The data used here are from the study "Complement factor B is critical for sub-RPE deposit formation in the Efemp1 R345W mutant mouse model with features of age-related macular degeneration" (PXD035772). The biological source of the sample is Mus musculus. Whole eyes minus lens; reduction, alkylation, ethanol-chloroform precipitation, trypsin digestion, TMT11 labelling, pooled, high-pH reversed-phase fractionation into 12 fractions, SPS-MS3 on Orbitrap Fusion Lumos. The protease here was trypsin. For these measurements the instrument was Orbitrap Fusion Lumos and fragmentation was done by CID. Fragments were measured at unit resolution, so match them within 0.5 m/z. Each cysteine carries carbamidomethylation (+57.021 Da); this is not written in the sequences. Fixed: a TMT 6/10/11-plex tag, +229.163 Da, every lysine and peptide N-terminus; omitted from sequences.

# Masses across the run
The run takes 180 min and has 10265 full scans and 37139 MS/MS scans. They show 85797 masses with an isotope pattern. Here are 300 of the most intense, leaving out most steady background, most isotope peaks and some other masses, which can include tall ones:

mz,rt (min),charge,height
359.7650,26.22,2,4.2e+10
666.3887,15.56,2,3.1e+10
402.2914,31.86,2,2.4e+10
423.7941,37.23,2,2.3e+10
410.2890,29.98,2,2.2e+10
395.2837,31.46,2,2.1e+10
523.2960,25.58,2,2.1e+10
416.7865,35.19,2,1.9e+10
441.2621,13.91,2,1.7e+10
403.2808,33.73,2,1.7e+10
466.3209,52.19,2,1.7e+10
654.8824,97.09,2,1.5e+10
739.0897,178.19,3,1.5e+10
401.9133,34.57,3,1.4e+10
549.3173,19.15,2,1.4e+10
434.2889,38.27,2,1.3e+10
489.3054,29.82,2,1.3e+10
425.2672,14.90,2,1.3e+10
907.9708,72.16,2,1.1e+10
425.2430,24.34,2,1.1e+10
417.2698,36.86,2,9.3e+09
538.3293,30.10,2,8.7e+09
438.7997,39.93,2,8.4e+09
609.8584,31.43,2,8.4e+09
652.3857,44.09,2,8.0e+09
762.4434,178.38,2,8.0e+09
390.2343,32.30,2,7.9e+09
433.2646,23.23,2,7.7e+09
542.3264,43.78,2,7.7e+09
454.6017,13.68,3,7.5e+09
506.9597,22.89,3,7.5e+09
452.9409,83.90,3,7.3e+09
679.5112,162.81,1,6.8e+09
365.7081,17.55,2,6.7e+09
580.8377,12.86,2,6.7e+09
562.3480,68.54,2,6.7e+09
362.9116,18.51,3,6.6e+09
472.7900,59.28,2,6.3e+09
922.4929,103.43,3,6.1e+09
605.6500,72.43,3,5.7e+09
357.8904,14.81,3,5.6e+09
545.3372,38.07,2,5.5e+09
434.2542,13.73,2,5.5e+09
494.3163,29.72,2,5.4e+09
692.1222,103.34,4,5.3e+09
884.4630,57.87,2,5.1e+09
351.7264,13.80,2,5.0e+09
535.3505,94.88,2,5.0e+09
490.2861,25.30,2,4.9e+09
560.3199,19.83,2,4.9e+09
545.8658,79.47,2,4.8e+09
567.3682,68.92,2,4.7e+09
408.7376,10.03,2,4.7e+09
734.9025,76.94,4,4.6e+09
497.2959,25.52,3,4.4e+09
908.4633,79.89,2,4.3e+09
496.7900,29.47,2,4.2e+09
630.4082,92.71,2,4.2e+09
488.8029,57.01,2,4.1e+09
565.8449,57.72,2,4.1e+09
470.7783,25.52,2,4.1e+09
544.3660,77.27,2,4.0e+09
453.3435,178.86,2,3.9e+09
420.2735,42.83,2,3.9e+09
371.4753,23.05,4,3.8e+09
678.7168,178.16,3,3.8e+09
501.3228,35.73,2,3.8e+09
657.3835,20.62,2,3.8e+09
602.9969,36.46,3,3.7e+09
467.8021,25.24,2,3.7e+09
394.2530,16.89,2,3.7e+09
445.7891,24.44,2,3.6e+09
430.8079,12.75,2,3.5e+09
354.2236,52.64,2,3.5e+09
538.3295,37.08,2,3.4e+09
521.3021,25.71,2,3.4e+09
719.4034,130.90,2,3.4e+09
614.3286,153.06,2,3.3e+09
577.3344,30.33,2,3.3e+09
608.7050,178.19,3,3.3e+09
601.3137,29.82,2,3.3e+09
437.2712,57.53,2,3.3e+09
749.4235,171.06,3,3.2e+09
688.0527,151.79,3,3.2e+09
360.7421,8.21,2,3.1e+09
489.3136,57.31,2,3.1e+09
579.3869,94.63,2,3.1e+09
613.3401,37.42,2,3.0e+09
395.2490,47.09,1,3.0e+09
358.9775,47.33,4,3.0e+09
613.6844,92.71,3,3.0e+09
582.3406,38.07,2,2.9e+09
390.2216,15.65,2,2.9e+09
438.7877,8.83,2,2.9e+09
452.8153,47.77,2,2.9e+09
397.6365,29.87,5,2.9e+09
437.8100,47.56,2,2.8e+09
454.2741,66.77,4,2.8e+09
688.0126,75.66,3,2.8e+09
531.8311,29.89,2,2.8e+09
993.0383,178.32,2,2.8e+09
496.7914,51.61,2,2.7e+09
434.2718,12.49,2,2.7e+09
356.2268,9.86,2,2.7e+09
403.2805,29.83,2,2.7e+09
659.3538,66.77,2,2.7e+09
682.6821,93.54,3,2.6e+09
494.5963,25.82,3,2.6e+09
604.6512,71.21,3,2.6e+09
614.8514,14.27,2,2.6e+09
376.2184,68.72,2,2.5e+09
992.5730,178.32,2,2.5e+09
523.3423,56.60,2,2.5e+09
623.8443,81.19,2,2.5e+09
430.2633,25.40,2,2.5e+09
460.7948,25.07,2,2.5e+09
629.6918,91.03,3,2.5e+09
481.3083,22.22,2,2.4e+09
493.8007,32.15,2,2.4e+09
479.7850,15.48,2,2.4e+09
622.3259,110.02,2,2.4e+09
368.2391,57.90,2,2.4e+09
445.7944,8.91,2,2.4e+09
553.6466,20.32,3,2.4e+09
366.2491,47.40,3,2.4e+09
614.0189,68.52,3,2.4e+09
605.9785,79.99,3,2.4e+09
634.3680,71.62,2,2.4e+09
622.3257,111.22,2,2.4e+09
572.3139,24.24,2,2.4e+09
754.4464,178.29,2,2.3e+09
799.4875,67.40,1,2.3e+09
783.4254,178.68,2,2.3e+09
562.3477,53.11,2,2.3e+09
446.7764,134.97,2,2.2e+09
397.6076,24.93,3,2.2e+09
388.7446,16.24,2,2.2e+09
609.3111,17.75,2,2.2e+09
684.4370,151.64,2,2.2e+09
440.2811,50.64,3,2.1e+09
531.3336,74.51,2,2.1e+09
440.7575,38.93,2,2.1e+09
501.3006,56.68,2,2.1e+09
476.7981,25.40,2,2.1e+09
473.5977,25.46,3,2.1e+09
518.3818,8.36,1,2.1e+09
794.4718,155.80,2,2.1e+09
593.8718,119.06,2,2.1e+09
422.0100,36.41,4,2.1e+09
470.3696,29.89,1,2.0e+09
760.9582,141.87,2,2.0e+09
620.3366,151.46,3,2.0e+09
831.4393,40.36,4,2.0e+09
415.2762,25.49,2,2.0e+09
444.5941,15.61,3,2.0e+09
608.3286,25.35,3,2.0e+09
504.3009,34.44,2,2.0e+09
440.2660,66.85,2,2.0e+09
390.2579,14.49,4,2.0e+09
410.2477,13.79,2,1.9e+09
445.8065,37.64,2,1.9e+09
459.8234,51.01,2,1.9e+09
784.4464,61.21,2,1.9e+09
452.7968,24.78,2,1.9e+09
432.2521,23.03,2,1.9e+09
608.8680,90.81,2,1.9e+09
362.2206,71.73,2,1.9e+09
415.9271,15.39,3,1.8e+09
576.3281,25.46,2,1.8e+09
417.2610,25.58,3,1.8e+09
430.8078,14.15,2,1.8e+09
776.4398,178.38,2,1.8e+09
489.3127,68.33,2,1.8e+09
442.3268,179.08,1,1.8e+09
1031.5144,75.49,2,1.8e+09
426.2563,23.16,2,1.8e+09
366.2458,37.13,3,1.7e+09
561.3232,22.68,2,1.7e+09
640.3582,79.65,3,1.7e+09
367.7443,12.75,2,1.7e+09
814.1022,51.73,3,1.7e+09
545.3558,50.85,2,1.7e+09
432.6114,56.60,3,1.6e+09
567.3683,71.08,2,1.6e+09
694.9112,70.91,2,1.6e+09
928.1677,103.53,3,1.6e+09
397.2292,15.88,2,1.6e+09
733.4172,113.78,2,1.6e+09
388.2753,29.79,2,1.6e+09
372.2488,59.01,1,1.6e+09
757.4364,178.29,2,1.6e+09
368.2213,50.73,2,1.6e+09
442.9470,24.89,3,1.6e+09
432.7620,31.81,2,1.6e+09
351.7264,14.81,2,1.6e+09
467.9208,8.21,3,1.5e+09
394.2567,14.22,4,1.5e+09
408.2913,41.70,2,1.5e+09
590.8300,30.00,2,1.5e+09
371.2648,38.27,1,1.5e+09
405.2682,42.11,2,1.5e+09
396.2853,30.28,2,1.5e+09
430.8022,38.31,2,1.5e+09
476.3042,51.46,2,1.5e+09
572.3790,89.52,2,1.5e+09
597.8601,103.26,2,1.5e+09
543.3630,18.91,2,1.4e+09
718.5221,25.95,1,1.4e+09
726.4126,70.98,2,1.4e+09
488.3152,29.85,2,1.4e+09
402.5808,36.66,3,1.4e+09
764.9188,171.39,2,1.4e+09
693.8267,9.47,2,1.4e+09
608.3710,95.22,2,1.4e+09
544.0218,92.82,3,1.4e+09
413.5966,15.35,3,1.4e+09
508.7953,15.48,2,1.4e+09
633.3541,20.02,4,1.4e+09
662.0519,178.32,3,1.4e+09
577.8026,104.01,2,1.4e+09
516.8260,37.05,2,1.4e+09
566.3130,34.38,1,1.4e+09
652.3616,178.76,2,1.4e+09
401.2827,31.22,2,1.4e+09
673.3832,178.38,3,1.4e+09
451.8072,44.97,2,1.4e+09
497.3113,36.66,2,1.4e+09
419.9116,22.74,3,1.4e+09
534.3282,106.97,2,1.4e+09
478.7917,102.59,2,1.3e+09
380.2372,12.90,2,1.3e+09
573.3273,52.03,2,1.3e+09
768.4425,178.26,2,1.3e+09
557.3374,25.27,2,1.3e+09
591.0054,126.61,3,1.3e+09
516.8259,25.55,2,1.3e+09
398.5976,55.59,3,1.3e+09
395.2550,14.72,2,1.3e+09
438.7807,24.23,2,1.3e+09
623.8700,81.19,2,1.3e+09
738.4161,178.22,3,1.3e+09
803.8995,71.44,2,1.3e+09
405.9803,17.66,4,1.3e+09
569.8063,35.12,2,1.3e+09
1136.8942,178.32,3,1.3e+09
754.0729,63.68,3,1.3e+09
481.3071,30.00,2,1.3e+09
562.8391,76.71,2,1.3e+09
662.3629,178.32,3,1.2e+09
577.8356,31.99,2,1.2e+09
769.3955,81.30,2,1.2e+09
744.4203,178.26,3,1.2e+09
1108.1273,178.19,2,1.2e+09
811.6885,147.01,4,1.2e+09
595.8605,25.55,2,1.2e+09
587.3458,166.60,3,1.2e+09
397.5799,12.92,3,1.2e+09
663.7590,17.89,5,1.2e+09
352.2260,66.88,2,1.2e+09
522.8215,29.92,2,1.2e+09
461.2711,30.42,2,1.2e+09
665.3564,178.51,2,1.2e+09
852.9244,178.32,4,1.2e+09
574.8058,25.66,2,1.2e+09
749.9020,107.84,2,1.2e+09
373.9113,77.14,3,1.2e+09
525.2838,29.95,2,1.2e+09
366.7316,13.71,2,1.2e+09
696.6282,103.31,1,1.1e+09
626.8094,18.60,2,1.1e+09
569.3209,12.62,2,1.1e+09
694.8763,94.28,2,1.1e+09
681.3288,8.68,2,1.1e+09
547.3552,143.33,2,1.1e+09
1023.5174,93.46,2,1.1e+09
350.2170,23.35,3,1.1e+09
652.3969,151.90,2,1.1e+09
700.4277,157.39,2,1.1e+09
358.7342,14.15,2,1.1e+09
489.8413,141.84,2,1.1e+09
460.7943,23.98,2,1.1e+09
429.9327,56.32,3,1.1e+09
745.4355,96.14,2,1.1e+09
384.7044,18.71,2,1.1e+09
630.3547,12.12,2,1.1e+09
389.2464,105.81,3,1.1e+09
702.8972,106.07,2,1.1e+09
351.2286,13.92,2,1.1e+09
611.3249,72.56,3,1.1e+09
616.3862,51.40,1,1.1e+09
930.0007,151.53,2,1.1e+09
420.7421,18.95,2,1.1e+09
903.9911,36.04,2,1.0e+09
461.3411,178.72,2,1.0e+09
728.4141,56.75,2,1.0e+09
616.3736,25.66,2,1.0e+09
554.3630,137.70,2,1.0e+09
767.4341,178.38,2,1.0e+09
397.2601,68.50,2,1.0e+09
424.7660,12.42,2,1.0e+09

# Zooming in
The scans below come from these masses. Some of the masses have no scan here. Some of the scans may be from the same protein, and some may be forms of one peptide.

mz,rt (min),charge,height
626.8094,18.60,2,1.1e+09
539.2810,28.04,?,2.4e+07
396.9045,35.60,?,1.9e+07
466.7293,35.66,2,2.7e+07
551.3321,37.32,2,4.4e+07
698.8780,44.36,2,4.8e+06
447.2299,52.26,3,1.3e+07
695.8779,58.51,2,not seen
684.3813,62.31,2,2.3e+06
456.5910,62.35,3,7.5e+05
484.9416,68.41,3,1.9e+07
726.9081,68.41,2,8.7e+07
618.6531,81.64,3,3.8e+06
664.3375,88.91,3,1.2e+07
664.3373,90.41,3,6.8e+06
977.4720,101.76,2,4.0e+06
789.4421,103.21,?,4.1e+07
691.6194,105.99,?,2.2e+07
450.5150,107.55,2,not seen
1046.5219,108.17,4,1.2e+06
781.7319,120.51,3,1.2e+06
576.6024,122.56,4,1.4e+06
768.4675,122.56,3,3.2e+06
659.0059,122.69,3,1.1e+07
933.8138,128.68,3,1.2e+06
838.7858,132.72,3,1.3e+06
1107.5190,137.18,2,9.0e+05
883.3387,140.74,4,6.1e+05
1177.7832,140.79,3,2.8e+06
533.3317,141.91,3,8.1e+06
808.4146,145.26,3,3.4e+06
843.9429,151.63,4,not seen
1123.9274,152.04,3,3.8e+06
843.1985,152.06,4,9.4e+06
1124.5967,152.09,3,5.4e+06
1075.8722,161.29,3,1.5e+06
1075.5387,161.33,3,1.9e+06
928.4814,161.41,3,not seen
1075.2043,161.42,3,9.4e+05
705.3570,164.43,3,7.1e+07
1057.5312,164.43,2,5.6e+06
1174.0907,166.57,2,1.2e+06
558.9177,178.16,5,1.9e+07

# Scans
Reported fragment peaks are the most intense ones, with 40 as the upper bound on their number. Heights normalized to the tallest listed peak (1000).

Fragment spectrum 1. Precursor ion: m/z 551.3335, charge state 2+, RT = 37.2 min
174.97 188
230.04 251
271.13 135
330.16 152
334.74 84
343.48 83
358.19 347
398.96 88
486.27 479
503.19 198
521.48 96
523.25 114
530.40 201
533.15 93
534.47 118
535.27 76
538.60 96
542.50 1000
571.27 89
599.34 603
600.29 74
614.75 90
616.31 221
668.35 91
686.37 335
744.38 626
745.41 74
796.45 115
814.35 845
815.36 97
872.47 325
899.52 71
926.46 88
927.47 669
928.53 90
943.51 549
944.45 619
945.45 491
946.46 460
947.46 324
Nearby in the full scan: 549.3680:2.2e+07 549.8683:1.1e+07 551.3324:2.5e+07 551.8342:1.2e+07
Suggested sequence: QQISQLR
Chance of being right: 99%
Lower-ranked matches: nothing close
Assignments: y1+ at 174.97; y2-NH3+ at 271.13; a1+ at 330.16; b1+ at 358.19; b2+ at 486.27; y4+ at 503.19; prec-H2O++ at 542.50; a3+ at 571.27; b3+ at 599.34; b3+ iso1 at 600.29; y5+ at 616.31; b4-H2O+ at 668.35; b4+ at 686.37; y6+ at 744.38; y6+ iso1 at 745.41; b5-H2O+ at 796.45; b5+ at 814.35; b5+ iso1 at 815.36; a6+ at 899.52; b6+ at 927.47; b6+ iso1 at 928.53

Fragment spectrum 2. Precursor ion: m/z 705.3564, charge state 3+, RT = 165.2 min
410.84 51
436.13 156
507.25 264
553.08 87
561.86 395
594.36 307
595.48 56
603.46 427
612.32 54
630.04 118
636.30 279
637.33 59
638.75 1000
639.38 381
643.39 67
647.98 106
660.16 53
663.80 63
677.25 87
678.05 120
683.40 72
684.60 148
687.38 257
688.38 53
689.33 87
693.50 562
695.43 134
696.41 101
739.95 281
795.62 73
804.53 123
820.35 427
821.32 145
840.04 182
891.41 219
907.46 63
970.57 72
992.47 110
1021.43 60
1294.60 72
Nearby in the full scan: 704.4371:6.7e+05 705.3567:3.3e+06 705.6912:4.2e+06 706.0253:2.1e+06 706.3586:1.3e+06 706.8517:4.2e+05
Suggested sequence: AVCM[Oxidation]LSNTTAIAEAW[Trp->Kynurenin]AR
Chance of being right: 85%
Lower-ranked matches: nothing close
Assignments: y3+ at 436.13; y4+ at 507.25; b8++ at 561.86; b9-H2O++ at 603.46; b9++ at 612.32; y5+ at 636.30; y5+ iso1 at 637.33; b10-H2O++ or y12-H2O++ at 638.75; y12++ or b10++ at 647.98; b4-H2O+ or y6-H2O+ at 689.33; b11-H2O++ or y13-H2O++ at 695.43; b12++ at 739.95; b13++ at 804.53; y7+ or b5+ at 820.35; b14++ at 840.04; y8+ at 891.41; b6+ at 907.46; b16++ at 970.57; y9+ at 992.47; b7+ at 1021.43

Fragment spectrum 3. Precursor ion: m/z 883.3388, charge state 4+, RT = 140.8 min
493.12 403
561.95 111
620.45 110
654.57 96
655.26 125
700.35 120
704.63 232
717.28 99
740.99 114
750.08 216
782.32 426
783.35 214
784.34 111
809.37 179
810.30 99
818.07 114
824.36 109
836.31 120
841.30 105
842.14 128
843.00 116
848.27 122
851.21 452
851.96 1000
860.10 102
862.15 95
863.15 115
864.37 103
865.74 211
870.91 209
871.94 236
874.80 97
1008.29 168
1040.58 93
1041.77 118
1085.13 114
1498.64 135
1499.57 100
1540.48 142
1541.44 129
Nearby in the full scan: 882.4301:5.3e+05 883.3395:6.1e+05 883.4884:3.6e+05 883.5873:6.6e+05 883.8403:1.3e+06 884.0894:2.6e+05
Suggested sequence: TCYQPTCVCVPGCLSQGCGSSCCEPCGC
Chance of being right: 60%
Lower-ranked matches: nothing close
Assignments: y4+ at 493.12; b8++ at 620.45; y6+ or b4+ at 782.32; b10+ at 1498.64; b10+ iso1 at 1499.57

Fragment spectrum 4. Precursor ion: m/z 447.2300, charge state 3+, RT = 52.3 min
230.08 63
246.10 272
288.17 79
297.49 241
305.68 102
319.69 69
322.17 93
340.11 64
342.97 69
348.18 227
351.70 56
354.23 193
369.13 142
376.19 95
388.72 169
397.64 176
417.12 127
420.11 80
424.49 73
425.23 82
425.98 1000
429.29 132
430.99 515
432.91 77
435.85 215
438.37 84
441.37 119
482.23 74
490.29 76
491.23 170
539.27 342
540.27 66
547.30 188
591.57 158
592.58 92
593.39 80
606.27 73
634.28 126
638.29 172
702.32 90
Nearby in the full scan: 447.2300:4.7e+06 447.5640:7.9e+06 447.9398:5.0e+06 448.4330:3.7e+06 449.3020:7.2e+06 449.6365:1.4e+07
Suggested sequence: M[Oxidation]NFYGLHGR
Chance of being right: 99%
Lower-ranked matches: nothing close
Assignments: y6++ at 351.70; y3+ at 369.13; y7++ at 425.23; prec-H2O+++ at 441.37; b2+ at 491.23; y5+ at 539.27; y5+ iso1 at 540.27; b3+ at 638.29; y6+ at 702.32

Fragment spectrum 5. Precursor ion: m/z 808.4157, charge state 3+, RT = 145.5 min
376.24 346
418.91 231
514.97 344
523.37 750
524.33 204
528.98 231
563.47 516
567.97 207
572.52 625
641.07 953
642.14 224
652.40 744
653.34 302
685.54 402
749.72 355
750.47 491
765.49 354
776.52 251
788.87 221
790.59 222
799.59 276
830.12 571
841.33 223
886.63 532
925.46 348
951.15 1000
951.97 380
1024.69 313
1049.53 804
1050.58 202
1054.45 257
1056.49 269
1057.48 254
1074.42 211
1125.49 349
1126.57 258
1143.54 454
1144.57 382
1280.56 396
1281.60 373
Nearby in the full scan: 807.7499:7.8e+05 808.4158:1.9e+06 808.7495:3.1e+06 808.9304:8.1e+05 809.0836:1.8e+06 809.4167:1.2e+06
Suggested sequence: IIHQDGYSPEECLEFK
Chance of being right: 99%
Lower-ranked matches: nothing close
Assignments: y1+ at 376.24; b5++ at 418.91; y2+ at 523.37; y2+ iso1 at 524.33; b7++ at 528.98; b8++ at 572.52; y8++ at 641.07; y3+ at 652.40; y3+ iso1 at 653.34; b10++ at 685.54; b11++ at 749.72; y4+ at 765.49; b12++ at 830.12; b13++ at 886.63; y5+ at 925.46; b14++ at 951.15; b15++ at 1024.69; y6+ at 1054.45; b7+ at 1056.49; b8+ at 1143.54; b8+ iso1 at 1144.57; y8+ at 1280.56; y8+ iso1 at 1281.60

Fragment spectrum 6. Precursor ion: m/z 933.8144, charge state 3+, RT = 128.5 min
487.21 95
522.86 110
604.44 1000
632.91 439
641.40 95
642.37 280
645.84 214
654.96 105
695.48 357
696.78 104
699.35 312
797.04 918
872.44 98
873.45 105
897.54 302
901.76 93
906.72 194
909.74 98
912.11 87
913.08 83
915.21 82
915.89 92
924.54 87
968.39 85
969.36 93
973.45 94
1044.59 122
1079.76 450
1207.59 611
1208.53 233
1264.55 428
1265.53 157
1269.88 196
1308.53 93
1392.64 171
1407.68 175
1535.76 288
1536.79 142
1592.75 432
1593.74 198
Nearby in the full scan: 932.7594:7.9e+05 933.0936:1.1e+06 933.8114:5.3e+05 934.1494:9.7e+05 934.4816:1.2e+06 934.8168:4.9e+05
Suggested sequence: QGLLQGM[Oxidation]AYTVQGP[Oxidation]P[Oxidation]GPQGPP[Oxidation]GISR
Chance of being right: 30%
Lower-ranked matches: nothing close
Assignments: b7++ at 487.21; b8++ at 522.86; y12++ at 604.44; y13++ at 632.91; b4+ at 641.40; y6+ at 642.37; b10++ at 654.96; y14++ at 696.78; y7+ at 699.35; y16++ or b13++ at 797.04; b15++ at 909.74; y9+ at 924.54; b7+ at 973.45; b8+ at 1044.59; b19++ or y21++ at 1079.76; y12+ or b9+ at 1207.59; y13+ at 1264.55; y13+ iso1 at 1265.53; b23++ at 1269.88; b10+ at 1308.53; y14+ at 1392.64; b11+ at 1407.68; b12+ at 1535.76; b12+ iso1 at 1536.79; y16+ or b13+ at 1592.75

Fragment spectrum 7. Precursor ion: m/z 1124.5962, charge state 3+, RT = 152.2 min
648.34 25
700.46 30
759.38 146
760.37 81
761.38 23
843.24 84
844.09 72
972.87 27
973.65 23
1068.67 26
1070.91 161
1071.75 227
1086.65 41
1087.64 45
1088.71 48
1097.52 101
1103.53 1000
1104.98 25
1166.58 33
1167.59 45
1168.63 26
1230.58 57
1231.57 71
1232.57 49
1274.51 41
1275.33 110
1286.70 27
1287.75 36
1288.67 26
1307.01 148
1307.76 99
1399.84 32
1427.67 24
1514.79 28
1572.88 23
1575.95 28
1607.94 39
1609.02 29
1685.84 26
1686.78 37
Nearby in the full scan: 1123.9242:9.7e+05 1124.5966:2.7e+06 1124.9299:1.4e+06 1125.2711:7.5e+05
Suggested sequence: DTQGQPQM[Oxidation]VPVSGDLGEVTVSGLEPARK isolated at M+2
Chance of being right: 60%
Lower-ranked matches: DTQGQP[Oxidation]QMVPVSGDLGEVTVSGLEPARK isolated at M+2 (prob. 25%)
These differ only in where the modification sits.
Assignments (first sequence): y4+ at 700.46; b5+ at 759.38; b5+ iso1 at 760.37; y14++ at 843.24; y17++ at 972.87; y8-H2O+ at 1068.67; y19++ at 1070.91; y8+ at 1086.65; a8+ at 1103.53; b9+ at 1230.58; y10+ at 1286.70; y12+ at 1514.79; b14+ at 1685.84

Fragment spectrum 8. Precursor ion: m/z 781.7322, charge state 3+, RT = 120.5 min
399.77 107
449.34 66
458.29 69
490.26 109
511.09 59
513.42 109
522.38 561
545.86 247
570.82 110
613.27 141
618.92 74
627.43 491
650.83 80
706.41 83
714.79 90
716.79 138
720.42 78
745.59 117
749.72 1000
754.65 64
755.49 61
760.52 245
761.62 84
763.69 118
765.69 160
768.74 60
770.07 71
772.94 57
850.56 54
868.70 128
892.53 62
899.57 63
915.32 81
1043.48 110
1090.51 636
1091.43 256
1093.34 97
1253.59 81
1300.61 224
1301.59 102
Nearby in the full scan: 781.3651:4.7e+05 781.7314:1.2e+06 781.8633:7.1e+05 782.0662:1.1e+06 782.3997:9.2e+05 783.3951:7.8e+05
Suggested sequence: GSHM[Oxidation]GTVQPIPCLLSM[Oxidation]PTR
Chance of being right: 90%
Lower-ranked matches: nothing close
Assignments: b7++ at 458.29; b3+ at 511.09; b8++ at 522.38; y9++ at 545.86; b9++ at 570.82; b10++ at 627.43; y11++ at 650.83; y12++ at 714.79; y6+ at 720.42; b14++ at 868.70; b7+ at 915.32; b8+ at 1043.48; y9+ at 1090.51; y9+ iso1 at 1091.43; b10+ at 1253.59; y11+ at 1300.61; y11+ iso1 at 1301.59

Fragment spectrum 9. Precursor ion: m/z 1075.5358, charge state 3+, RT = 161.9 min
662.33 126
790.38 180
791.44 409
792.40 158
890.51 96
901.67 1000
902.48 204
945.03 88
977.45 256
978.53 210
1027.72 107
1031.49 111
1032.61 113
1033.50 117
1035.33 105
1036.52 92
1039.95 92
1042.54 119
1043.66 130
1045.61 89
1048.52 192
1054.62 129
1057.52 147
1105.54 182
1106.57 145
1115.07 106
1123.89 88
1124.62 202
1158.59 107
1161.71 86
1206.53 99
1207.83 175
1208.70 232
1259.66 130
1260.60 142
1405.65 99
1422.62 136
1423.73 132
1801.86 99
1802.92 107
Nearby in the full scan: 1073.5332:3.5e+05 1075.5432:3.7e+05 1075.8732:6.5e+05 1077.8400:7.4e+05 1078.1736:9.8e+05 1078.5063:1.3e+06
Suggested sequence: ALFQTPSADVEEANVSETGASVENGDK isolated at M+1
Chance of being right: 80%
Lower-ranked matches: nothing close
Assignments: y4+ at 662.33; b5+ at 790.38; y5+ at 791.44; y5+ iso1 at 792.40; y6+ at 890.51; b15++ at 901.67; b16++ at 945.03; y7+ at 977.45; y8-NH3+ at 1031.49; y18++ at 1032.61; b8+ at 1045.61; y8+ at 1048.52; y9+ at 1105.54; y9+ iso1 at 1106.57; b20-H2O++ at 1115.07; b20++ at 1123.89; b21-H2O++ at 1158.59; y10+ at 1206.53; b10+ at 1259.66; y25++ or y12-NH3+ at 1405.65; y12+ at 1422.62; y12+ iso1 at 1423.73; b15+ at 1801.86; b15+ iso1 at 1802.92

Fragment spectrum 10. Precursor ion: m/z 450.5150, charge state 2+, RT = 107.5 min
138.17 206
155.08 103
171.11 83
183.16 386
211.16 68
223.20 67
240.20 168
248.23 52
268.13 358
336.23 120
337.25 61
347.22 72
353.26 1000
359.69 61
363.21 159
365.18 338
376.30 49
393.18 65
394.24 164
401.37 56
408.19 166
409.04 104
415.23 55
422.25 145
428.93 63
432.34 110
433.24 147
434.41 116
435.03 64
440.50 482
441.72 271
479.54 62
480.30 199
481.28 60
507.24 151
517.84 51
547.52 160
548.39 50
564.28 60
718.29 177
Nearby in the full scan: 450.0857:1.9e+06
Suggested sequence: unknown

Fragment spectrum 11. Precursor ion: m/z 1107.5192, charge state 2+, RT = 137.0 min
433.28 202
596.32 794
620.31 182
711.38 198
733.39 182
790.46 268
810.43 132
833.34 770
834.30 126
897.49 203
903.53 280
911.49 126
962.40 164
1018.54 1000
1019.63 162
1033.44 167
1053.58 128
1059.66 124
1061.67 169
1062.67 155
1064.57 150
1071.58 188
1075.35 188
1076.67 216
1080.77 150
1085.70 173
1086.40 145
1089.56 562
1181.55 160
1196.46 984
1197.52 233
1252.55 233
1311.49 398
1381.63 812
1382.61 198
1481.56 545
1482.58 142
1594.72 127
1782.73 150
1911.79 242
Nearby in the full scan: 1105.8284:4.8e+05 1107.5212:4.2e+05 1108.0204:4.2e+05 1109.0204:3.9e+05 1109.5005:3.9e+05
Suggested sequence: AMSTLGIDYAEPSCADAGR
Chance of being right: 99%
Lower-ranked matches: nothing close
Assignments: b4+ at 620.31; b5+ at 733.39; b6+ at 790.46; y8+ at 833.34; y8+ iso1 at 834.30; b7+ at 903.53; y9+ at 962.40; b8+ at 1018.54; b8+ iso1 at 1019.63; y10+ at 1033.44; b9+ at 1181.55; y11+ at 1196.46; y11+ iso1 at 1197.52; b10+ at 1252.55; y12+ at 1311.49; b11+ at 1381.63; b11+ iso1 at 1382.61; y14+ at 1481.56; y14+ iso1 at 1482.58; y15+ at 1594.72; y17+ at 1782.73; b16+ at 1911.79

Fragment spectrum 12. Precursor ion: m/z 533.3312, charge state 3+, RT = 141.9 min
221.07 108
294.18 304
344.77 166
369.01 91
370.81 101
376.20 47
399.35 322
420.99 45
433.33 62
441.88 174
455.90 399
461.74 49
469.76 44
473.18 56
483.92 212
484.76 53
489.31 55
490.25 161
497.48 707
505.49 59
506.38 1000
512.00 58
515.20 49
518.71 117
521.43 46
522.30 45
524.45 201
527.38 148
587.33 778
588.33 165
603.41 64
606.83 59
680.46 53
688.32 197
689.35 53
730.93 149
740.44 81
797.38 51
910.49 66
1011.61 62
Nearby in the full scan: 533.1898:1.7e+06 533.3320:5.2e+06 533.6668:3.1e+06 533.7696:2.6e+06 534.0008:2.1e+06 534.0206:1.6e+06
Suggested sequence: LFLHGITPGGK
Chance of being right: 99%
Lower-ranked matches: nothing close
Assignments: y4++ at 294.18; y5++ at 344.77; b4++ at 370.81; y1+ at 376.20; b5++ at 399.35; y2+ at 433.33; b6++ at 455.90; y8-H2O++ at 489.31; y3+ or b2+ at 490.25; b7++ at 506.38; prec-H2O+++ at 527.38; y4+ at 587.33; y4+ iso1 at 588.33; b3+ at 603.41; y5+ at 688.32; y5+ iso1 at 689.35; b4+ at 740.44; b5+ at 797.38; b6+ at 910.49; b7+ at 1011.61

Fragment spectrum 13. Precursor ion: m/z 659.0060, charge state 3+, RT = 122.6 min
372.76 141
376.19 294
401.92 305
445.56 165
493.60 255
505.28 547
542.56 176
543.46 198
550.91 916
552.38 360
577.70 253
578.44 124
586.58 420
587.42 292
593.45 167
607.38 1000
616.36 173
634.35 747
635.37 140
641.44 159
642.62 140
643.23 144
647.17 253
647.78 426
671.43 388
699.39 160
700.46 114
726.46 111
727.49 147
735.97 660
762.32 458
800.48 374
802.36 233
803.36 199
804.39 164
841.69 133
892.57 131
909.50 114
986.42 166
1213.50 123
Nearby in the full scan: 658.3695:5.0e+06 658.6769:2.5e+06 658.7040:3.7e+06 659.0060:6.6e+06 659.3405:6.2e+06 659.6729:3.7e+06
Suggested sequence: LHMDMENLQEEK
Chance of being right: 99%
Lower-ranked matches: nothing close
Assignments: y1+ at 376.19; b6++ at 493.60; y2+ at 505.28; b7++ at 550.91; b8++ at 607.38; y3-H2O+ or y8-H2O++ at 616.36; y3+ at 634.35; y3+ iso1 at 635.37; b9++ at 671.43; b4+ at 726.46; b10++ at 735.97; y4+ at 762.32; b11++ at 800.48; b6+ at 986.42; b8+ at 1213.50

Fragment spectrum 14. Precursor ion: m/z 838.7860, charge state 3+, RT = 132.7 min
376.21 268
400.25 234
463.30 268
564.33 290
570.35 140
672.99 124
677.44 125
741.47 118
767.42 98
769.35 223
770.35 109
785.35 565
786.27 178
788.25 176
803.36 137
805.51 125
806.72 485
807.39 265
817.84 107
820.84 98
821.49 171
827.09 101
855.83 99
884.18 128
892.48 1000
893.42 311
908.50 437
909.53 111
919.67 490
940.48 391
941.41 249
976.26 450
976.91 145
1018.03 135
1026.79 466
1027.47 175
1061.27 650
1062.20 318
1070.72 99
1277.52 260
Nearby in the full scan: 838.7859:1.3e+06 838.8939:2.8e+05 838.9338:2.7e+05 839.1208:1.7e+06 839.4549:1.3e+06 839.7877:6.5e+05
Suggested sequence: SPSDQPVPQASISDAGALTSK
Chance of being right: 90%
Lower-ranked matches: nothing close
Assignments: y1+ at 376.21; y2+ at 463.30; y3+ at 564.33; y4+ at 677.44; y14++ at 788.25; y6+ at 805.51; b15++ at 855.83; b16++ at 884.18; b17++ at 919.67; b7+ at 940.48; b7+ iso1 at 941.41; b18++ at 976.26; b19++ at 1026.79; b20-H2O++ at 1061.27

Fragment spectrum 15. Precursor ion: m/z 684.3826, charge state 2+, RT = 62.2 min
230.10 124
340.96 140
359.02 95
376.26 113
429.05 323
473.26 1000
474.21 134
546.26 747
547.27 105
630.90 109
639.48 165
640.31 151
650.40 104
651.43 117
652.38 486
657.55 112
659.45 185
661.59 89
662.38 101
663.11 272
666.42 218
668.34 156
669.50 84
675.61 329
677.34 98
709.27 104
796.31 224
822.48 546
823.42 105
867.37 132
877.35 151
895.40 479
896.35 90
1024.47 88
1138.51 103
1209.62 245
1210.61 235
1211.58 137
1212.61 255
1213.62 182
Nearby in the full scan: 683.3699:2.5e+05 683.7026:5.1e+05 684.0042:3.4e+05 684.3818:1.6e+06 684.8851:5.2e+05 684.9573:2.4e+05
Suggested sequence: NSDYSVPK
Chance of being right: 99%
Lower-ranked matches: nothing close
Assignments: y1+ at 376.26; y2+ at 473.26; y2+ iso1 at 474.21; b3+ at 546.26; b3+ iso1 at 547.27; y4+ at 659.45; prec-H2O++ at 675.61; b4+ at 709.27; b5+ at 796.31; y5+ at 822.48; y5+ iso1 at 823.42; a6+ at 867.37; b6-H2O+ at 877.35; b6+ at 895.40; b6+ iso1 at 896.35; y7+ at 1024.47

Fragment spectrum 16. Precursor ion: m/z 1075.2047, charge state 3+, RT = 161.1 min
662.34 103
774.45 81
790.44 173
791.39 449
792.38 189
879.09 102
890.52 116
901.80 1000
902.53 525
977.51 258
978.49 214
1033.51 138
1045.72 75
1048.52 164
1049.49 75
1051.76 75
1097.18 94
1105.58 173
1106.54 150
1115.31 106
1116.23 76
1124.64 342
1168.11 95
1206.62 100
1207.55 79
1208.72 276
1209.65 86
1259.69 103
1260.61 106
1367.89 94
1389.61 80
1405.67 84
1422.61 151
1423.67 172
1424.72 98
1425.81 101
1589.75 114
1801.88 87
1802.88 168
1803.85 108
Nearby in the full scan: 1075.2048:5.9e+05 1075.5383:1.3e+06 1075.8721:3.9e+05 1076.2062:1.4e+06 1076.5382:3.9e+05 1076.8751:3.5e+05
Suggested sequence: ALFQTPSADVEEANVSETGASVENGDK
Chance of being right: 90%
Lower-ranked matches: nothing close
Assignments: y4+ at 662.34; y5-NH3+ at 774.45; b5+ at 790.44; y5+ at 791.39; y5+ iso1 at 792.38; y6+ at 890.52; b15++ at 901.80; y7+ at 977.51; b8+ at 1045.72; y8+ at 1048.52; y8+ iso1 at 1049.49; b18-NH3++ at 1051.76; y9+ at 1105.58; y9+ iso1 at 1106.54; b20-H2O++ at 1115.31; y10+ at 1206.62; y10+ iso1 at 1207.55; b10+ at 1259.69; y25++ or y12-NH3+ at 1405.67; y12+ at 1422.61; b15+ at 1801.88

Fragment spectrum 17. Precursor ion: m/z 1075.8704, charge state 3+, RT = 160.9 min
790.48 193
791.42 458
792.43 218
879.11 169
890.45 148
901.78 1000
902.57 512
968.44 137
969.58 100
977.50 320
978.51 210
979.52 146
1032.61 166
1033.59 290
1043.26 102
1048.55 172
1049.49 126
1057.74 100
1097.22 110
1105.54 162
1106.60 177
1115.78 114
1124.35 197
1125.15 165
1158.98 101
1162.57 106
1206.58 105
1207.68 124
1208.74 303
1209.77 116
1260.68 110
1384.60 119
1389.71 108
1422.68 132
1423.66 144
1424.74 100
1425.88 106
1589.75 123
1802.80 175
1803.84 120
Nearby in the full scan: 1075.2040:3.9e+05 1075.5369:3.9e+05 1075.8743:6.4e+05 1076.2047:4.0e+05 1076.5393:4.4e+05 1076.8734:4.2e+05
Suggested sequence: ALFQ[Deamidated]TPSADVEEANVSETGASVENGDK isolated at M+1
Chance of being right: 50%
Lower-ranked matches: ALFQTPSADVEEANVSETGASVENGDK isolated at M+2 (prob. 35%)
The extra dalton could be deamidation or an isotope peak.
Assignments (first sequence): y5+ or b5+ at 791.42; y6+ at 890.45; b15++ at 901.78; y7+ at 977.50; y7+ iso1 at 978.51; y18++ at 1032.61; y8+ at 1048.55; y8+ iso1 at 1049.49; y9+ at 1105.54; b21-H2O++ at 1158.98; y10+ at 1206.58; b22-H2O++ or y22-H2O++ at 1208.74; b10+ at 1260.68; b11+ at 1389.71; y12+ at 1422.68; y12+ iso1 at 1423.66; b13+ at 1589.75; b15+ at 1802.80; b15+ iso1 at 1803.84

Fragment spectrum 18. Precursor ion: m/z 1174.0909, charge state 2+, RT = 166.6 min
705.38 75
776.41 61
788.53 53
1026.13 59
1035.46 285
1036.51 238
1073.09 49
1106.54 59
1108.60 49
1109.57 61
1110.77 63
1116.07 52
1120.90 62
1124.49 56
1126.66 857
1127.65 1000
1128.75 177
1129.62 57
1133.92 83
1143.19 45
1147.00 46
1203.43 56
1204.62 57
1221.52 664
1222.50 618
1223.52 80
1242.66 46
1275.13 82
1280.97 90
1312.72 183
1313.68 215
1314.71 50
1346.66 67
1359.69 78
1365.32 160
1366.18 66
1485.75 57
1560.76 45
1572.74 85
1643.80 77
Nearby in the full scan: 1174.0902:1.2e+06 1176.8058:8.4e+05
Suggested sequence: VSCEASGDADPLQSLSAGVVR
Chance of being right: 90%
Lower-ranked matches: nothing close
Assignments: b4+ at 705.38; b5+ at 776.41; y8+ at 788.53; b8+ at 1035.46; b8+ iso1 at 1036.51; b9+ at 1106.54; y11-H2O+ at 1108.60; y11-NH3+ at 1109.57; y11+ at 1126.66; b10-H2O+ at 1203.43; b10+ at 1221.52; b10+ iso1 at 1222.50; y13+ at 1312.72

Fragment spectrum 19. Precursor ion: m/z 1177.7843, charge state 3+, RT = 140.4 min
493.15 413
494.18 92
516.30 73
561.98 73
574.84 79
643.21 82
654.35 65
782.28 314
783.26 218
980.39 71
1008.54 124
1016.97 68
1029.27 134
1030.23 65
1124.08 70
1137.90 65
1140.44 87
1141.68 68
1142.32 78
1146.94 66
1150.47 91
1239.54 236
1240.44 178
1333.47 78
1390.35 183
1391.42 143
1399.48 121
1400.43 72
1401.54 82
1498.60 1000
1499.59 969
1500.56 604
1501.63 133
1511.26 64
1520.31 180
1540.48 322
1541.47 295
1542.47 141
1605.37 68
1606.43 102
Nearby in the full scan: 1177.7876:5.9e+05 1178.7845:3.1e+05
Suggested sequence: TCYQPTCVCVPGCLSQGCGSSCCEPCGC isolated at M+1
Chance of being right: 90%
Lower-ranked matches: nothing close
Assignments: y4+ at 493.15; y4+ iso1 at 494.18; b3+ at 654.35; y6+ or b4+ at 782.28; b6+ at 980.39; y8+ at 1029.27; y8+ iso1 at 1030.23; b7+ at 1140.44; b8+ at 1239.54; b8+ iso1 at 1240.44; y11+ at 1333.47; y12+ at 1390.35; y12+ iso1 at 1391.42; b9+ at 1399.48; b9+ iso1 at 1400.43; b10+ at 1498.60; b10+ iso1 at 1499.59; y14+ at 1605.37

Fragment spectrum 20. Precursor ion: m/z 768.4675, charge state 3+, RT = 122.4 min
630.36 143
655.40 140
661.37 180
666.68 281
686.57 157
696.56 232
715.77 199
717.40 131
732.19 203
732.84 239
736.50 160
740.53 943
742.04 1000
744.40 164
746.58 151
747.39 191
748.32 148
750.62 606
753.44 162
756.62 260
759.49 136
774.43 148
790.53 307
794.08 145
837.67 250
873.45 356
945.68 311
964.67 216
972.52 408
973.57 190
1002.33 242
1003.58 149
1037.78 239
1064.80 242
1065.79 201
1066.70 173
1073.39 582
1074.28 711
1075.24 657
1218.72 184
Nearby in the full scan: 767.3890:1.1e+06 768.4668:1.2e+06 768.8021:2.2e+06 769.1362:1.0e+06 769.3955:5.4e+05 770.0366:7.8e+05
Suggested sequence: AISESGVVINTNVGKK
Chance of being right: 99%
Lower-ranked matches: nothing close
Assignments: b4+ at 630.36; y8++ at 666.68; b5+ at 717.40; b6+ at 774.43; y3+ at 790.53; y11++ at 794.08; y12++ at 837.67; b7+ at 873.45; y14++ at 945.68; b15++ at 964.67; b8+ at 972.52; b8+ iso1 at 973.57; y15++ at 1002.33; y5+ at 1003.58; y7+ at 1218.72

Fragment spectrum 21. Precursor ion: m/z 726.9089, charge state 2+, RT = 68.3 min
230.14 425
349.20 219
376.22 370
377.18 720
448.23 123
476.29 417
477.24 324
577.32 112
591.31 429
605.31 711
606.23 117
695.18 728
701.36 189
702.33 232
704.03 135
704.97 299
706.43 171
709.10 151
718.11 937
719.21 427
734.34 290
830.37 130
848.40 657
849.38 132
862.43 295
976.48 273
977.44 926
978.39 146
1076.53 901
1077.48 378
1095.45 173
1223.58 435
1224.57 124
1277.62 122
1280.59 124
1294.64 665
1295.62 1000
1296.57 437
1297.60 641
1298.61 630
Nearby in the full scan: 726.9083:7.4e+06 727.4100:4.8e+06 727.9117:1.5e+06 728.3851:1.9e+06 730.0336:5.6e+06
Suggested sequence: FVEEQNTK
Chance of being right: 99%
Lower-ranked matches: nothing close
Assignments: a1+ at 349.20; y1+ at 376.22; b1+ at 377.18; a2+ at 448.23; b2+ at 476.29; a3+ at 577.32; y3+ at 591.31; b3+ at 605.31; b3+ iso1 at 606.23; y4-H2O+ at 701.36; y4-NH3+ at 702.33; prec-H2O++ at 718.11; b4+ at 734.34; y5-H2O+ at 830.37; y5+ at 848.40; y5+ iso1 at 849.38; b5+ at 862.43; b6+ at 976.48; y6+ at 977.44; y6+ iso1 at 978.39; y7+ at 1076.53

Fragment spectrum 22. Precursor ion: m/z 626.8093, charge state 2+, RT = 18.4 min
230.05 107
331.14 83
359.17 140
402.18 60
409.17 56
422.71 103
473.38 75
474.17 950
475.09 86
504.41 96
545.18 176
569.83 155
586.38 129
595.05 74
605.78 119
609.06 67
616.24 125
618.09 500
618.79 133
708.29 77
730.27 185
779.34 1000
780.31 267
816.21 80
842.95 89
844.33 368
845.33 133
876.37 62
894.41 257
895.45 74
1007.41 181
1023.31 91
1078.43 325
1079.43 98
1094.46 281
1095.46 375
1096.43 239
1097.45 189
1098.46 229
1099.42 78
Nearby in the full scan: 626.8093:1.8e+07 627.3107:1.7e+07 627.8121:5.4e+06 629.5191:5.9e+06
Suggested sequence: EDAANNYAR
Chance of being right: 99%
Lower-ranked matches: nothing close
Assignments: a1+ at 331.14; b1+ at 359.17; y3+ at 409.17; b2+ at 474.17; b2+ iso1 at 475.09; b3+ at 545.18; b4+ at 616.24; prec-H2O++ at 618.09; y6+ at 708.29; b5+ at 730.27; y7+ at 779.34; y7+ iso1 at 780.31; b6+ at 844.33; b6+ iso1 at 845.33; y8-H2O+ at 876.37; y8+ at 894.41; y8+ iso1 at 895.45; b7+ at 1007.41; b8+ at 1078.43; b8+ iso1 at 1079.43

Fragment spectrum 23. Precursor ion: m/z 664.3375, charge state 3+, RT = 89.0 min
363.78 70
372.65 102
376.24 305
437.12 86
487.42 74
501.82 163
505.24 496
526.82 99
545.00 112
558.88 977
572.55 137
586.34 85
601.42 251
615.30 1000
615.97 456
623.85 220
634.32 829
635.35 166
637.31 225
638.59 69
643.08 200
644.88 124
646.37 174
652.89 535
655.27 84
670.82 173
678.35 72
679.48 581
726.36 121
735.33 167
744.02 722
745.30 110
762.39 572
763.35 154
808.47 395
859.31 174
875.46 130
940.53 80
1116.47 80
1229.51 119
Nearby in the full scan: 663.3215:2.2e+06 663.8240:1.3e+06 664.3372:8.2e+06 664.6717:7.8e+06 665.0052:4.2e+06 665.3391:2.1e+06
Compared with scan 13, this peptide measures about 15.99 Da heavier. The peaks in common include that scan's b4+, y1+, y2+, y3+ and y4+. Shifted by that mass, divided by the ion's charge: scan 13's b6++ to 501.82, b7++ to 558.88, b8+ to 1229.51, b8++ to 615.30, b9++ to 679.48.
Suggested sequence: LHMDM[Oxidation]ENLQEEK
Chance of being right: 95%
Lower-ranked matches: nothing close
Assignments: b4++ at 363.78; y1+ at 376.24; b5++ at 437.12; b6++ at 501.82; y2+ at 505.24; b7++ at 558.88; b8++ at 615.30; y3+ at 634.32; y3+ iso1 at 635.35; b9-NH3++ or b9-H2O++ at 670.82; b9++ at 679.48; b4+ at 726.36; b10-NH3++ or b10-H2O++ at 735.33; b10++ at 744.02; y4-NH3+ at 745.30; y4+ at 762.39; y4+ iso1 at 763.35; b11++ at 808.47; y5+ at 875.46; b7+ at 1116.47; b8+ at 1229.51

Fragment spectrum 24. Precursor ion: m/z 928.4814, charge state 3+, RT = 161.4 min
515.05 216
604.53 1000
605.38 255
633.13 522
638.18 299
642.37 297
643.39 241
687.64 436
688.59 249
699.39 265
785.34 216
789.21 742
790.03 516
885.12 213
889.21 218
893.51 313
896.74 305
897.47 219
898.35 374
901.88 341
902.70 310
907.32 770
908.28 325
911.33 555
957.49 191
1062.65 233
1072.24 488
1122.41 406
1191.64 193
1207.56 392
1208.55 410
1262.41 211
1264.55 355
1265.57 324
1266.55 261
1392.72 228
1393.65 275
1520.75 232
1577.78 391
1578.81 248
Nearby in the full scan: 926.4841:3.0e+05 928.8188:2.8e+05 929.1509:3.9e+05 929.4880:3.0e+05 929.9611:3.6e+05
Suggested sequence: QGLLQGMAYTVQGP[Oxidation]P[Oxidation]GPQGPP[Oxidation]GISR
Chance of being right: 30%
Lower-ranked matches: QGLLQGMAYTVQGPP[Oxidation]GP[Oxidation]QGPP[Oxidation]GISR (prob. 5%)
These differ only in where the modification sits.
Assignments (first sequence): b8++ at 515.05; y12++ at 604.53; y13++ at 633.13; y6+ at 642.37; y7+ at 699.39; b13++ at 789.21; b15++ at 901.88; b7+ at 957.49; b19-H2O++ at 1062.65; y21++ at 1072.24; b9+ at 1191.64; y12+ at 1207.56; y13+ at 1264.55; y13+ iso1 at 1265.57; y14+ at 1392.72

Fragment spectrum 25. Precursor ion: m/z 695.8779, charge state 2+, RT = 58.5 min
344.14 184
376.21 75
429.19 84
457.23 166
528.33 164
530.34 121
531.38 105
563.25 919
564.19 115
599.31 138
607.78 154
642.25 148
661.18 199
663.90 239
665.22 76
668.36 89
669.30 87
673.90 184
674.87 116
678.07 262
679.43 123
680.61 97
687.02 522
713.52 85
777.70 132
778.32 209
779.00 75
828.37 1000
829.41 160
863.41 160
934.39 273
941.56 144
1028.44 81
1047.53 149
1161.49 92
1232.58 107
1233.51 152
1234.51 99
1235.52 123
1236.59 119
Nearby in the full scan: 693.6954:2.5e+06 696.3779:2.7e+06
Suggested sequence: NLAANDLSTSR
Chance of being right: 99%
Lower-ranked matches: nothing close
Assignments: b1+ at 344.14; a2+ at 429.19; b2+ at 457.23; b3+ at 528.33; y5+ at 563.25; y5+ iso1 at 564.19; b4+ at 599.31; prec-H2O++ at 687.02; b6+ at 828.37; b6+ iso1 at 829.41; y8+ at 863.41; y9+ at 934.39; b7+ at 941.56; b8+ at 1028.44; y10+ at 1047.53

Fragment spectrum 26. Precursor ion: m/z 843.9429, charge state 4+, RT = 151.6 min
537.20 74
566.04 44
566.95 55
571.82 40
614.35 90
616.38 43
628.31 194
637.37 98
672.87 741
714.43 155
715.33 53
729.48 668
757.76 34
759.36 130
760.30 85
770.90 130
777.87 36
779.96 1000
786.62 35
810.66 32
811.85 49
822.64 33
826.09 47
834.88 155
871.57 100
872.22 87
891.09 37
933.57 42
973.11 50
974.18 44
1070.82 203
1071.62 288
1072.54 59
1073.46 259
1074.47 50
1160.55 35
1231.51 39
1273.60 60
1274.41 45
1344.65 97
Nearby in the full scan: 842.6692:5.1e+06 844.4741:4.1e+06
Suggested sequence: unknown

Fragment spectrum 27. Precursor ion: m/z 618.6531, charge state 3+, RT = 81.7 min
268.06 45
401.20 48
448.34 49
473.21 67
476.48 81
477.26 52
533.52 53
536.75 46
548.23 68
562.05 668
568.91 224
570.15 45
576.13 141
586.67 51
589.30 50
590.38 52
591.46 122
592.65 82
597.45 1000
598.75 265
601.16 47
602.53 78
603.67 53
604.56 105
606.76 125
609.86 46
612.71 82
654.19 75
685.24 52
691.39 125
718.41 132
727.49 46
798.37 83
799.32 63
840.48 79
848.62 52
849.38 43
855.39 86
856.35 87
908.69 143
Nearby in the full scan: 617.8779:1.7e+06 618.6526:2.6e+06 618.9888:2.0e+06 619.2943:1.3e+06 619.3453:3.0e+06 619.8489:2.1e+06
Suggested sequence: VM[Oxidation]IEPSGPIHM[Oxidation]PER
Chance of being right: 99%
Lower-ranked matches: nothing close
Assignments: y3+ at 401.20; b2+ or y8++ at 476.48; y4+ at 548.23; y10++ at 568.91; b3+ at 589.30; prec-H2O+++ at 612.71; y5+ at 685.24; b4+ at 718.41; b11++ at 727.49; y6+ at 798.37; b13++ at 840.48

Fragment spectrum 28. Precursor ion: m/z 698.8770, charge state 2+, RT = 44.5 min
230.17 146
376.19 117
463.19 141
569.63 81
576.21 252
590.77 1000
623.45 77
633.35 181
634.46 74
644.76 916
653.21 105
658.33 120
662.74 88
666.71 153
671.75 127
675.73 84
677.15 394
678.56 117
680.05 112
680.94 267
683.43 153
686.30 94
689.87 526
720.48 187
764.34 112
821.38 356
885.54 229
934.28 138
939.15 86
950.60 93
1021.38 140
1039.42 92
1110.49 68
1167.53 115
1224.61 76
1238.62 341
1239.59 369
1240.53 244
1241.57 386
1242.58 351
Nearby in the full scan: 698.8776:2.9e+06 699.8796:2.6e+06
Suggested sequence: GCETSGLSK
Chance of being right: 99%
Lower-ranked matches: nothing close
Assignments: y1+ at 376.19; y2+ at 463.19; b3+ or y3+ at 576.21; y4+ at 633.35; y4+ iso1 at 634.46; b4+ at 677.15; prec-H2O++ at 689.87; y5+ at 720.48; b5+ at 764.34; y6+ at 821.38; b7+ at 934.28; y7+ at 950.60; b8+ at 1021.38; y8+ at 1110.49

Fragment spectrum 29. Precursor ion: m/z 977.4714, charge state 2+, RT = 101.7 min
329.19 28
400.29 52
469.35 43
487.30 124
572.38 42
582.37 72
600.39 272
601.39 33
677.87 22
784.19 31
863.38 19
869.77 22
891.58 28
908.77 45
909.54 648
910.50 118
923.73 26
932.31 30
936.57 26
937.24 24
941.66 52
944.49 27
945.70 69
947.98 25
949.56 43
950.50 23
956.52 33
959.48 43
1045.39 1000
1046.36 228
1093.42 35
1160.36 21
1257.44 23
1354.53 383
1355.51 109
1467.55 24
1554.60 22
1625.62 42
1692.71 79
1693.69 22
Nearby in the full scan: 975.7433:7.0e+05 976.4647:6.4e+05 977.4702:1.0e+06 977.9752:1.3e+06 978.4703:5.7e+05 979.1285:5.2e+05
Suggested sequence: VASLPPDPCGPCPDSR
Chance of being right: 99%
Lower-ranked matches: nothing close
Assignments: b1+ at 329.19; b2+ at 400.29; b3-H2O+ at 469.35; b3+ at 487.30; a4+ at 572.38; b4-H2O+ at 582.37; b4+ at 600.39; b4+ iso1 at 601.39; y12++ at 677.87; b7-H2O+ at 891.58; b7+ at 909.54; b7+ iso1 at 910.50; y9+ at 1045.39; y9+ iso1 at 1046.36; y10+ at 1160.36; y11+ at 1257.44; y12+ at 1354.53; y12+ iso1 at 1355.51; y13+ at 1467.55; y14+ at 1554.60; y15+ at 1625.62; b14+ at 1692.71; b14+ iso1 at 1693.69

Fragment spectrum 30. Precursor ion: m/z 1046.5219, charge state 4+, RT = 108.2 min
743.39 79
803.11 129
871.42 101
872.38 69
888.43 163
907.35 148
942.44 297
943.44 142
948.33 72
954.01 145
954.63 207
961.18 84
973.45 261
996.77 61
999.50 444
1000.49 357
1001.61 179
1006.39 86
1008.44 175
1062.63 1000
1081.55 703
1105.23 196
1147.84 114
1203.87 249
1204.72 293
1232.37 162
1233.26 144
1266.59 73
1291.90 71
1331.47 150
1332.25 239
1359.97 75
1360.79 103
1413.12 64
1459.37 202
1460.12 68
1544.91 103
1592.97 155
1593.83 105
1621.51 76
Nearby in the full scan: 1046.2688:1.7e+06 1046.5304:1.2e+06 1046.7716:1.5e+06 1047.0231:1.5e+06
Suggested sequence: no reliable match

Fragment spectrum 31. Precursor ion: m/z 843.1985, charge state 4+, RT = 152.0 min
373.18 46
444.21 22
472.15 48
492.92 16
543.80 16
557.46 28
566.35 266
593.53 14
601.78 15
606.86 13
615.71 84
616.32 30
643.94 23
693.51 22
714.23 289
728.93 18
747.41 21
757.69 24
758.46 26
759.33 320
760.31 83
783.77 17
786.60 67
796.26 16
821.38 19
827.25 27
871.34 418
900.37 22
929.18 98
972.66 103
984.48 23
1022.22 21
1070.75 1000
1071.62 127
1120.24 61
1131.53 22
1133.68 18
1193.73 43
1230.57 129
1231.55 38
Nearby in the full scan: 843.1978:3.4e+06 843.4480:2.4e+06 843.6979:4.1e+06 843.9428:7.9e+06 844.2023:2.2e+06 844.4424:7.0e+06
Suggested sequence: DTQGQPQM[Oxidation]VPVSGDLGEVTVSGLEPARK
Chance of being right: 99%
Lower-ranked matches: nothing close
Assignments: b8++ at 566.35; b9++ at 615.71; y10++ at 643.94; y11++ at 693.51; y19+++ or b11++ at 714.23; y20+++ at 747.41; b5+ at 759.33; b5+ iso1 at 760.31; y13++ at 786.60; y23+++ at 871.34; y16++ at 929.18; y17++ at 972.66; b7+ at 984.48; y18++ at 1022.22; y19++ at 1070.75; y20++ at 1120.24; b8+ at 1131.53; y21++ at 1193.73; b9+ at 1230.57; b9+ iso1 at 1231.55

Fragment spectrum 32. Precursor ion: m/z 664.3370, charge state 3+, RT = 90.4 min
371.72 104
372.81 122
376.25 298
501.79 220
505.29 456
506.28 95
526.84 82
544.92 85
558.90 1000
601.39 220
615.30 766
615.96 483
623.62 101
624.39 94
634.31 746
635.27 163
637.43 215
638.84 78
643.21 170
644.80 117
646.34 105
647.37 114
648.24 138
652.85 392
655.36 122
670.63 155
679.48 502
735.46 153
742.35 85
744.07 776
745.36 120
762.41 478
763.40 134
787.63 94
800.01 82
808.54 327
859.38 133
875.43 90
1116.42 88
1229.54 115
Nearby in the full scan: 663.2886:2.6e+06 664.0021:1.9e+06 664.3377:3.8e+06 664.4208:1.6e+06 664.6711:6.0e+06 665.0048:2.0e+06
The same precursor as scan 23. A modification may sit on another residue here, which would move the fragments between the two sites. Shared peaks include that scan's b9++, b10++, b11++, y1+, y2+, y3+, y4+ and y5+.
Suggested sequence: LHM[Oxidation]DMENLQEEK
Chance of being right: 90%
Lower-ranked matches: LHMDM[Oxidation]ENLQEEK (prob. 5%)
These differ only in where the modification sits.
Assignments (first sequence): b4++ at 371.72; y1+ at 376.25; b6++ at 501.79; y2+ at 505.29; y2+ iso1 at 506.28; b7++ at 558.90; b8++ at 615.30; y3+ at 634.31; y3+ iso1 at 635.27; b9++ at 679.48; b4+ at 742.35; b10++ at 744.07; y4-NH3+ at 745.36; y4+ at 762.41; y4+ iso1 at 763.40; b11++ at 808.54; y5+ at 875.43; b7+ at 1116.42; b8+ at 1229.54

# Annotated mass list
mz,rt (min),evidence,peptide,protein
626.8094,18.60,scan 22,EDAANNYAR,Tuba1a (or a close relative)
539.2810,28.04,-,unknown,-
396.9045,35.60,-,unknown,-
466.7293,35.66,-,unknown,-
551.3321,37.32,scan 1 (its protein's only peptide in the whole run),QQISQLR,Ifit1 (rests on one peptide)
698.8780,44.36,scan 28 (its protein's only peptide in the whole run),GCETSGLSK,Slc13a5 (rests on one peptide)
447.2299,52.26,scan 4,M[Oxidation]NFYGLHGR,Tnxb
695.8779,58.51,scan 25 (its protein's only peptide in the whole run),NLAANDLSTSR,Nsun4 (rests on one peptide)
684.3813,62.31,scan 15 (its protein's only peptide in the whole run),NSDYSVPK,Atp11c (rests on one peptide)
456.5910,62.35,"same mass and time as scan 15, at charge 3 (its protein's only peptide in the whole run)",NSDYSVPK,Atp11c (rests on one peptide)
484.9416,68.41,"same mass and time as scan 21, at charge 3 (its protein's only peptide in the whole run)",FVEEQNTK,Syap1 (rests on one peptide)
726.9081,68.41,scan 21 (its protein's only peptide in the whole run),FVEEQNTK,Syap1 (rests on one peptide)
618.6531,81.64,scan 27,VM[Oxidation]IEPSGPIHM[Oxidation]PER,Npnt
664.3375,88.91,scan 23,LHMDM[Oxidation]ENLQEEK,Slmap
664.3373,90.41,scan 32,LHM[Oxidation]DMENLQEEK (site uncertain),Slmap
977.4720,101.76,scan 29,VASLPPDPCGPCPDSR,Adamtsl5
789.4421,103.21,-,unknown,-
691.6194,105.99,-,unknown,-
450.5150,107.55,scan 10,unknown,-
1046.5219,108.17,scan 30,unknown,-
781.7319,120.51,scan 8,GSHM[Oxidation]GTVQPIPCLLSM[Oxidation]PTR,FAM120A
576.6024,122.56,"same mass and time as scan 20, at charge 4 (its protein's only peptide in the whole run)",AISESGVVINTNVGKK,Ces1c (rests on one peptide)
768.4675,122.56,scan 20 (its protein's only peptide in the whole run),AISESGVVINTNVGKK,Ces1c (rests on one peptide)
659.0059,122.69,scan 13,LHMDMENLQEEK,Slmap
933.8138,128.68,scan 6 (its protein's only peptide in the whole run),QGLLQGM[Oxidation]AYTVQGP[Oxidation]P[Oxidation]GPQGPP[Oxidation]GISR (only a guess),"Col17a1, if the peptide is right (rests on one peptide)"
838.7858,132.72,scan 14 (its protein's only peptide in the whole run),SPSDQPVPQASISDAGALTSK,Mocos (rests on one peptide)
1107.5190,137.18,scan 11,AMSTLGIDYAEPSCADAGR,Gnat2
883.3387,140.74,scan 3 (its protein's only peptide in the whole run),TCYQPTCVCVPGCLSQGCGSSCCEPCGC (uncertain),"Krtap9-21 (or a close relative), if the peptide is right (rests on one peptide)"
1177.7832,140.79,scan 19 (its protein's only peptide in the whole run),TCYQPTCVCVPGCLSQGCGSSCCEPCGC isolated at M+1,Krtap9-21 (or a close relative) (rests on one peptide)
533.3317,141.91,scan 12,LFLHGITPGGK,Tnxb
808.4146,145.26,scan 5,IIHQDGYSPEECLEFK,Gnat2
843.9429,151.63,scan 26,unknown,-
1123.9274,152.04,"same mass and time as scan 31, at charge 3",DTQGQPQM[Oxidation]VPVSGDLGEVTVSGLEPARK,Tnxb
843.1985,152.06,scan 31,DTQGQPQM[Oxidation]VPVSGDLGEVTVSGLEPARK,Tnxb
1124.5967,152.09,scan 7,DTQGQPQM[Oxidation]VPVSGDLGEVTVSGLEPARK isolated at M+2 (site uncertain),Tnxb
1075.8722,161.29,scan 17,ALFQ[Deamidated]TPSADVEEANVSETGASVENGDK isolated at M+1 (uncertain),Ttn
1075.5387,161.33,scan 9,ALFQTPSADVEEANVSETGASVENGDK isolated at M+1 (uncertain),"Ttn, if the peptide is right"
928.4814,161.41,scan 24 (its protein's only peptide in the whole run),QGLLQGMAYTVQGP[Oxidation]P[Oxidation]GPQGPP[Oxidation]GISR (only a guess),"Col17a1, if the peptide is right (rests on one peptide)"
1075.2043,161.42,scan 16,ALFQTPSADVEEANVSETGASVENGDK,Ttn
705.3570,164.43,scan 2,AVCM[Oxidation]LSNTTAIAEAW[Trp->Kynurenin]AR,Tuba1a (or a close relative)
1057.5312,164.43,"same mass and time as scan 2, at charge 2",AVCM[Oxidation]LSNTTAIAEAW[Trp->Kynurenin]AR,Tuba1a (or a close relative)
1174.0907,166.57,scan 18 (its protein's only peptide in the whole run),VSCEASGDADPLQSLSAGVVR,Gon7 (rests on one peptide)
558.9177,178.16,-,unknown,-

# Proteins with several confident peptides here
- Scans 2 and 22: 2 peptides of Tubulin alpha-1A chain (Tuba1a, P68369). These scans cover residues 97-105 and 374-390 of its 451 residues. Each could also come from a close relative.
- Scans 4, 7, 12 and 31: 3 peptides of Tenascin XB (Tnxb, A0A5F8MPH8). These scans cover residues 1257-1267, 1866-1874 and 3414-3441 of its 4356 residues.
- Scans 5 and 11: 2 peptides of Guanine nucleotide-binding protein G(t) subunit alpha-2 (Gnat2, P50149). These scans cover residues 55-70 and 87-105 of its 354 residues.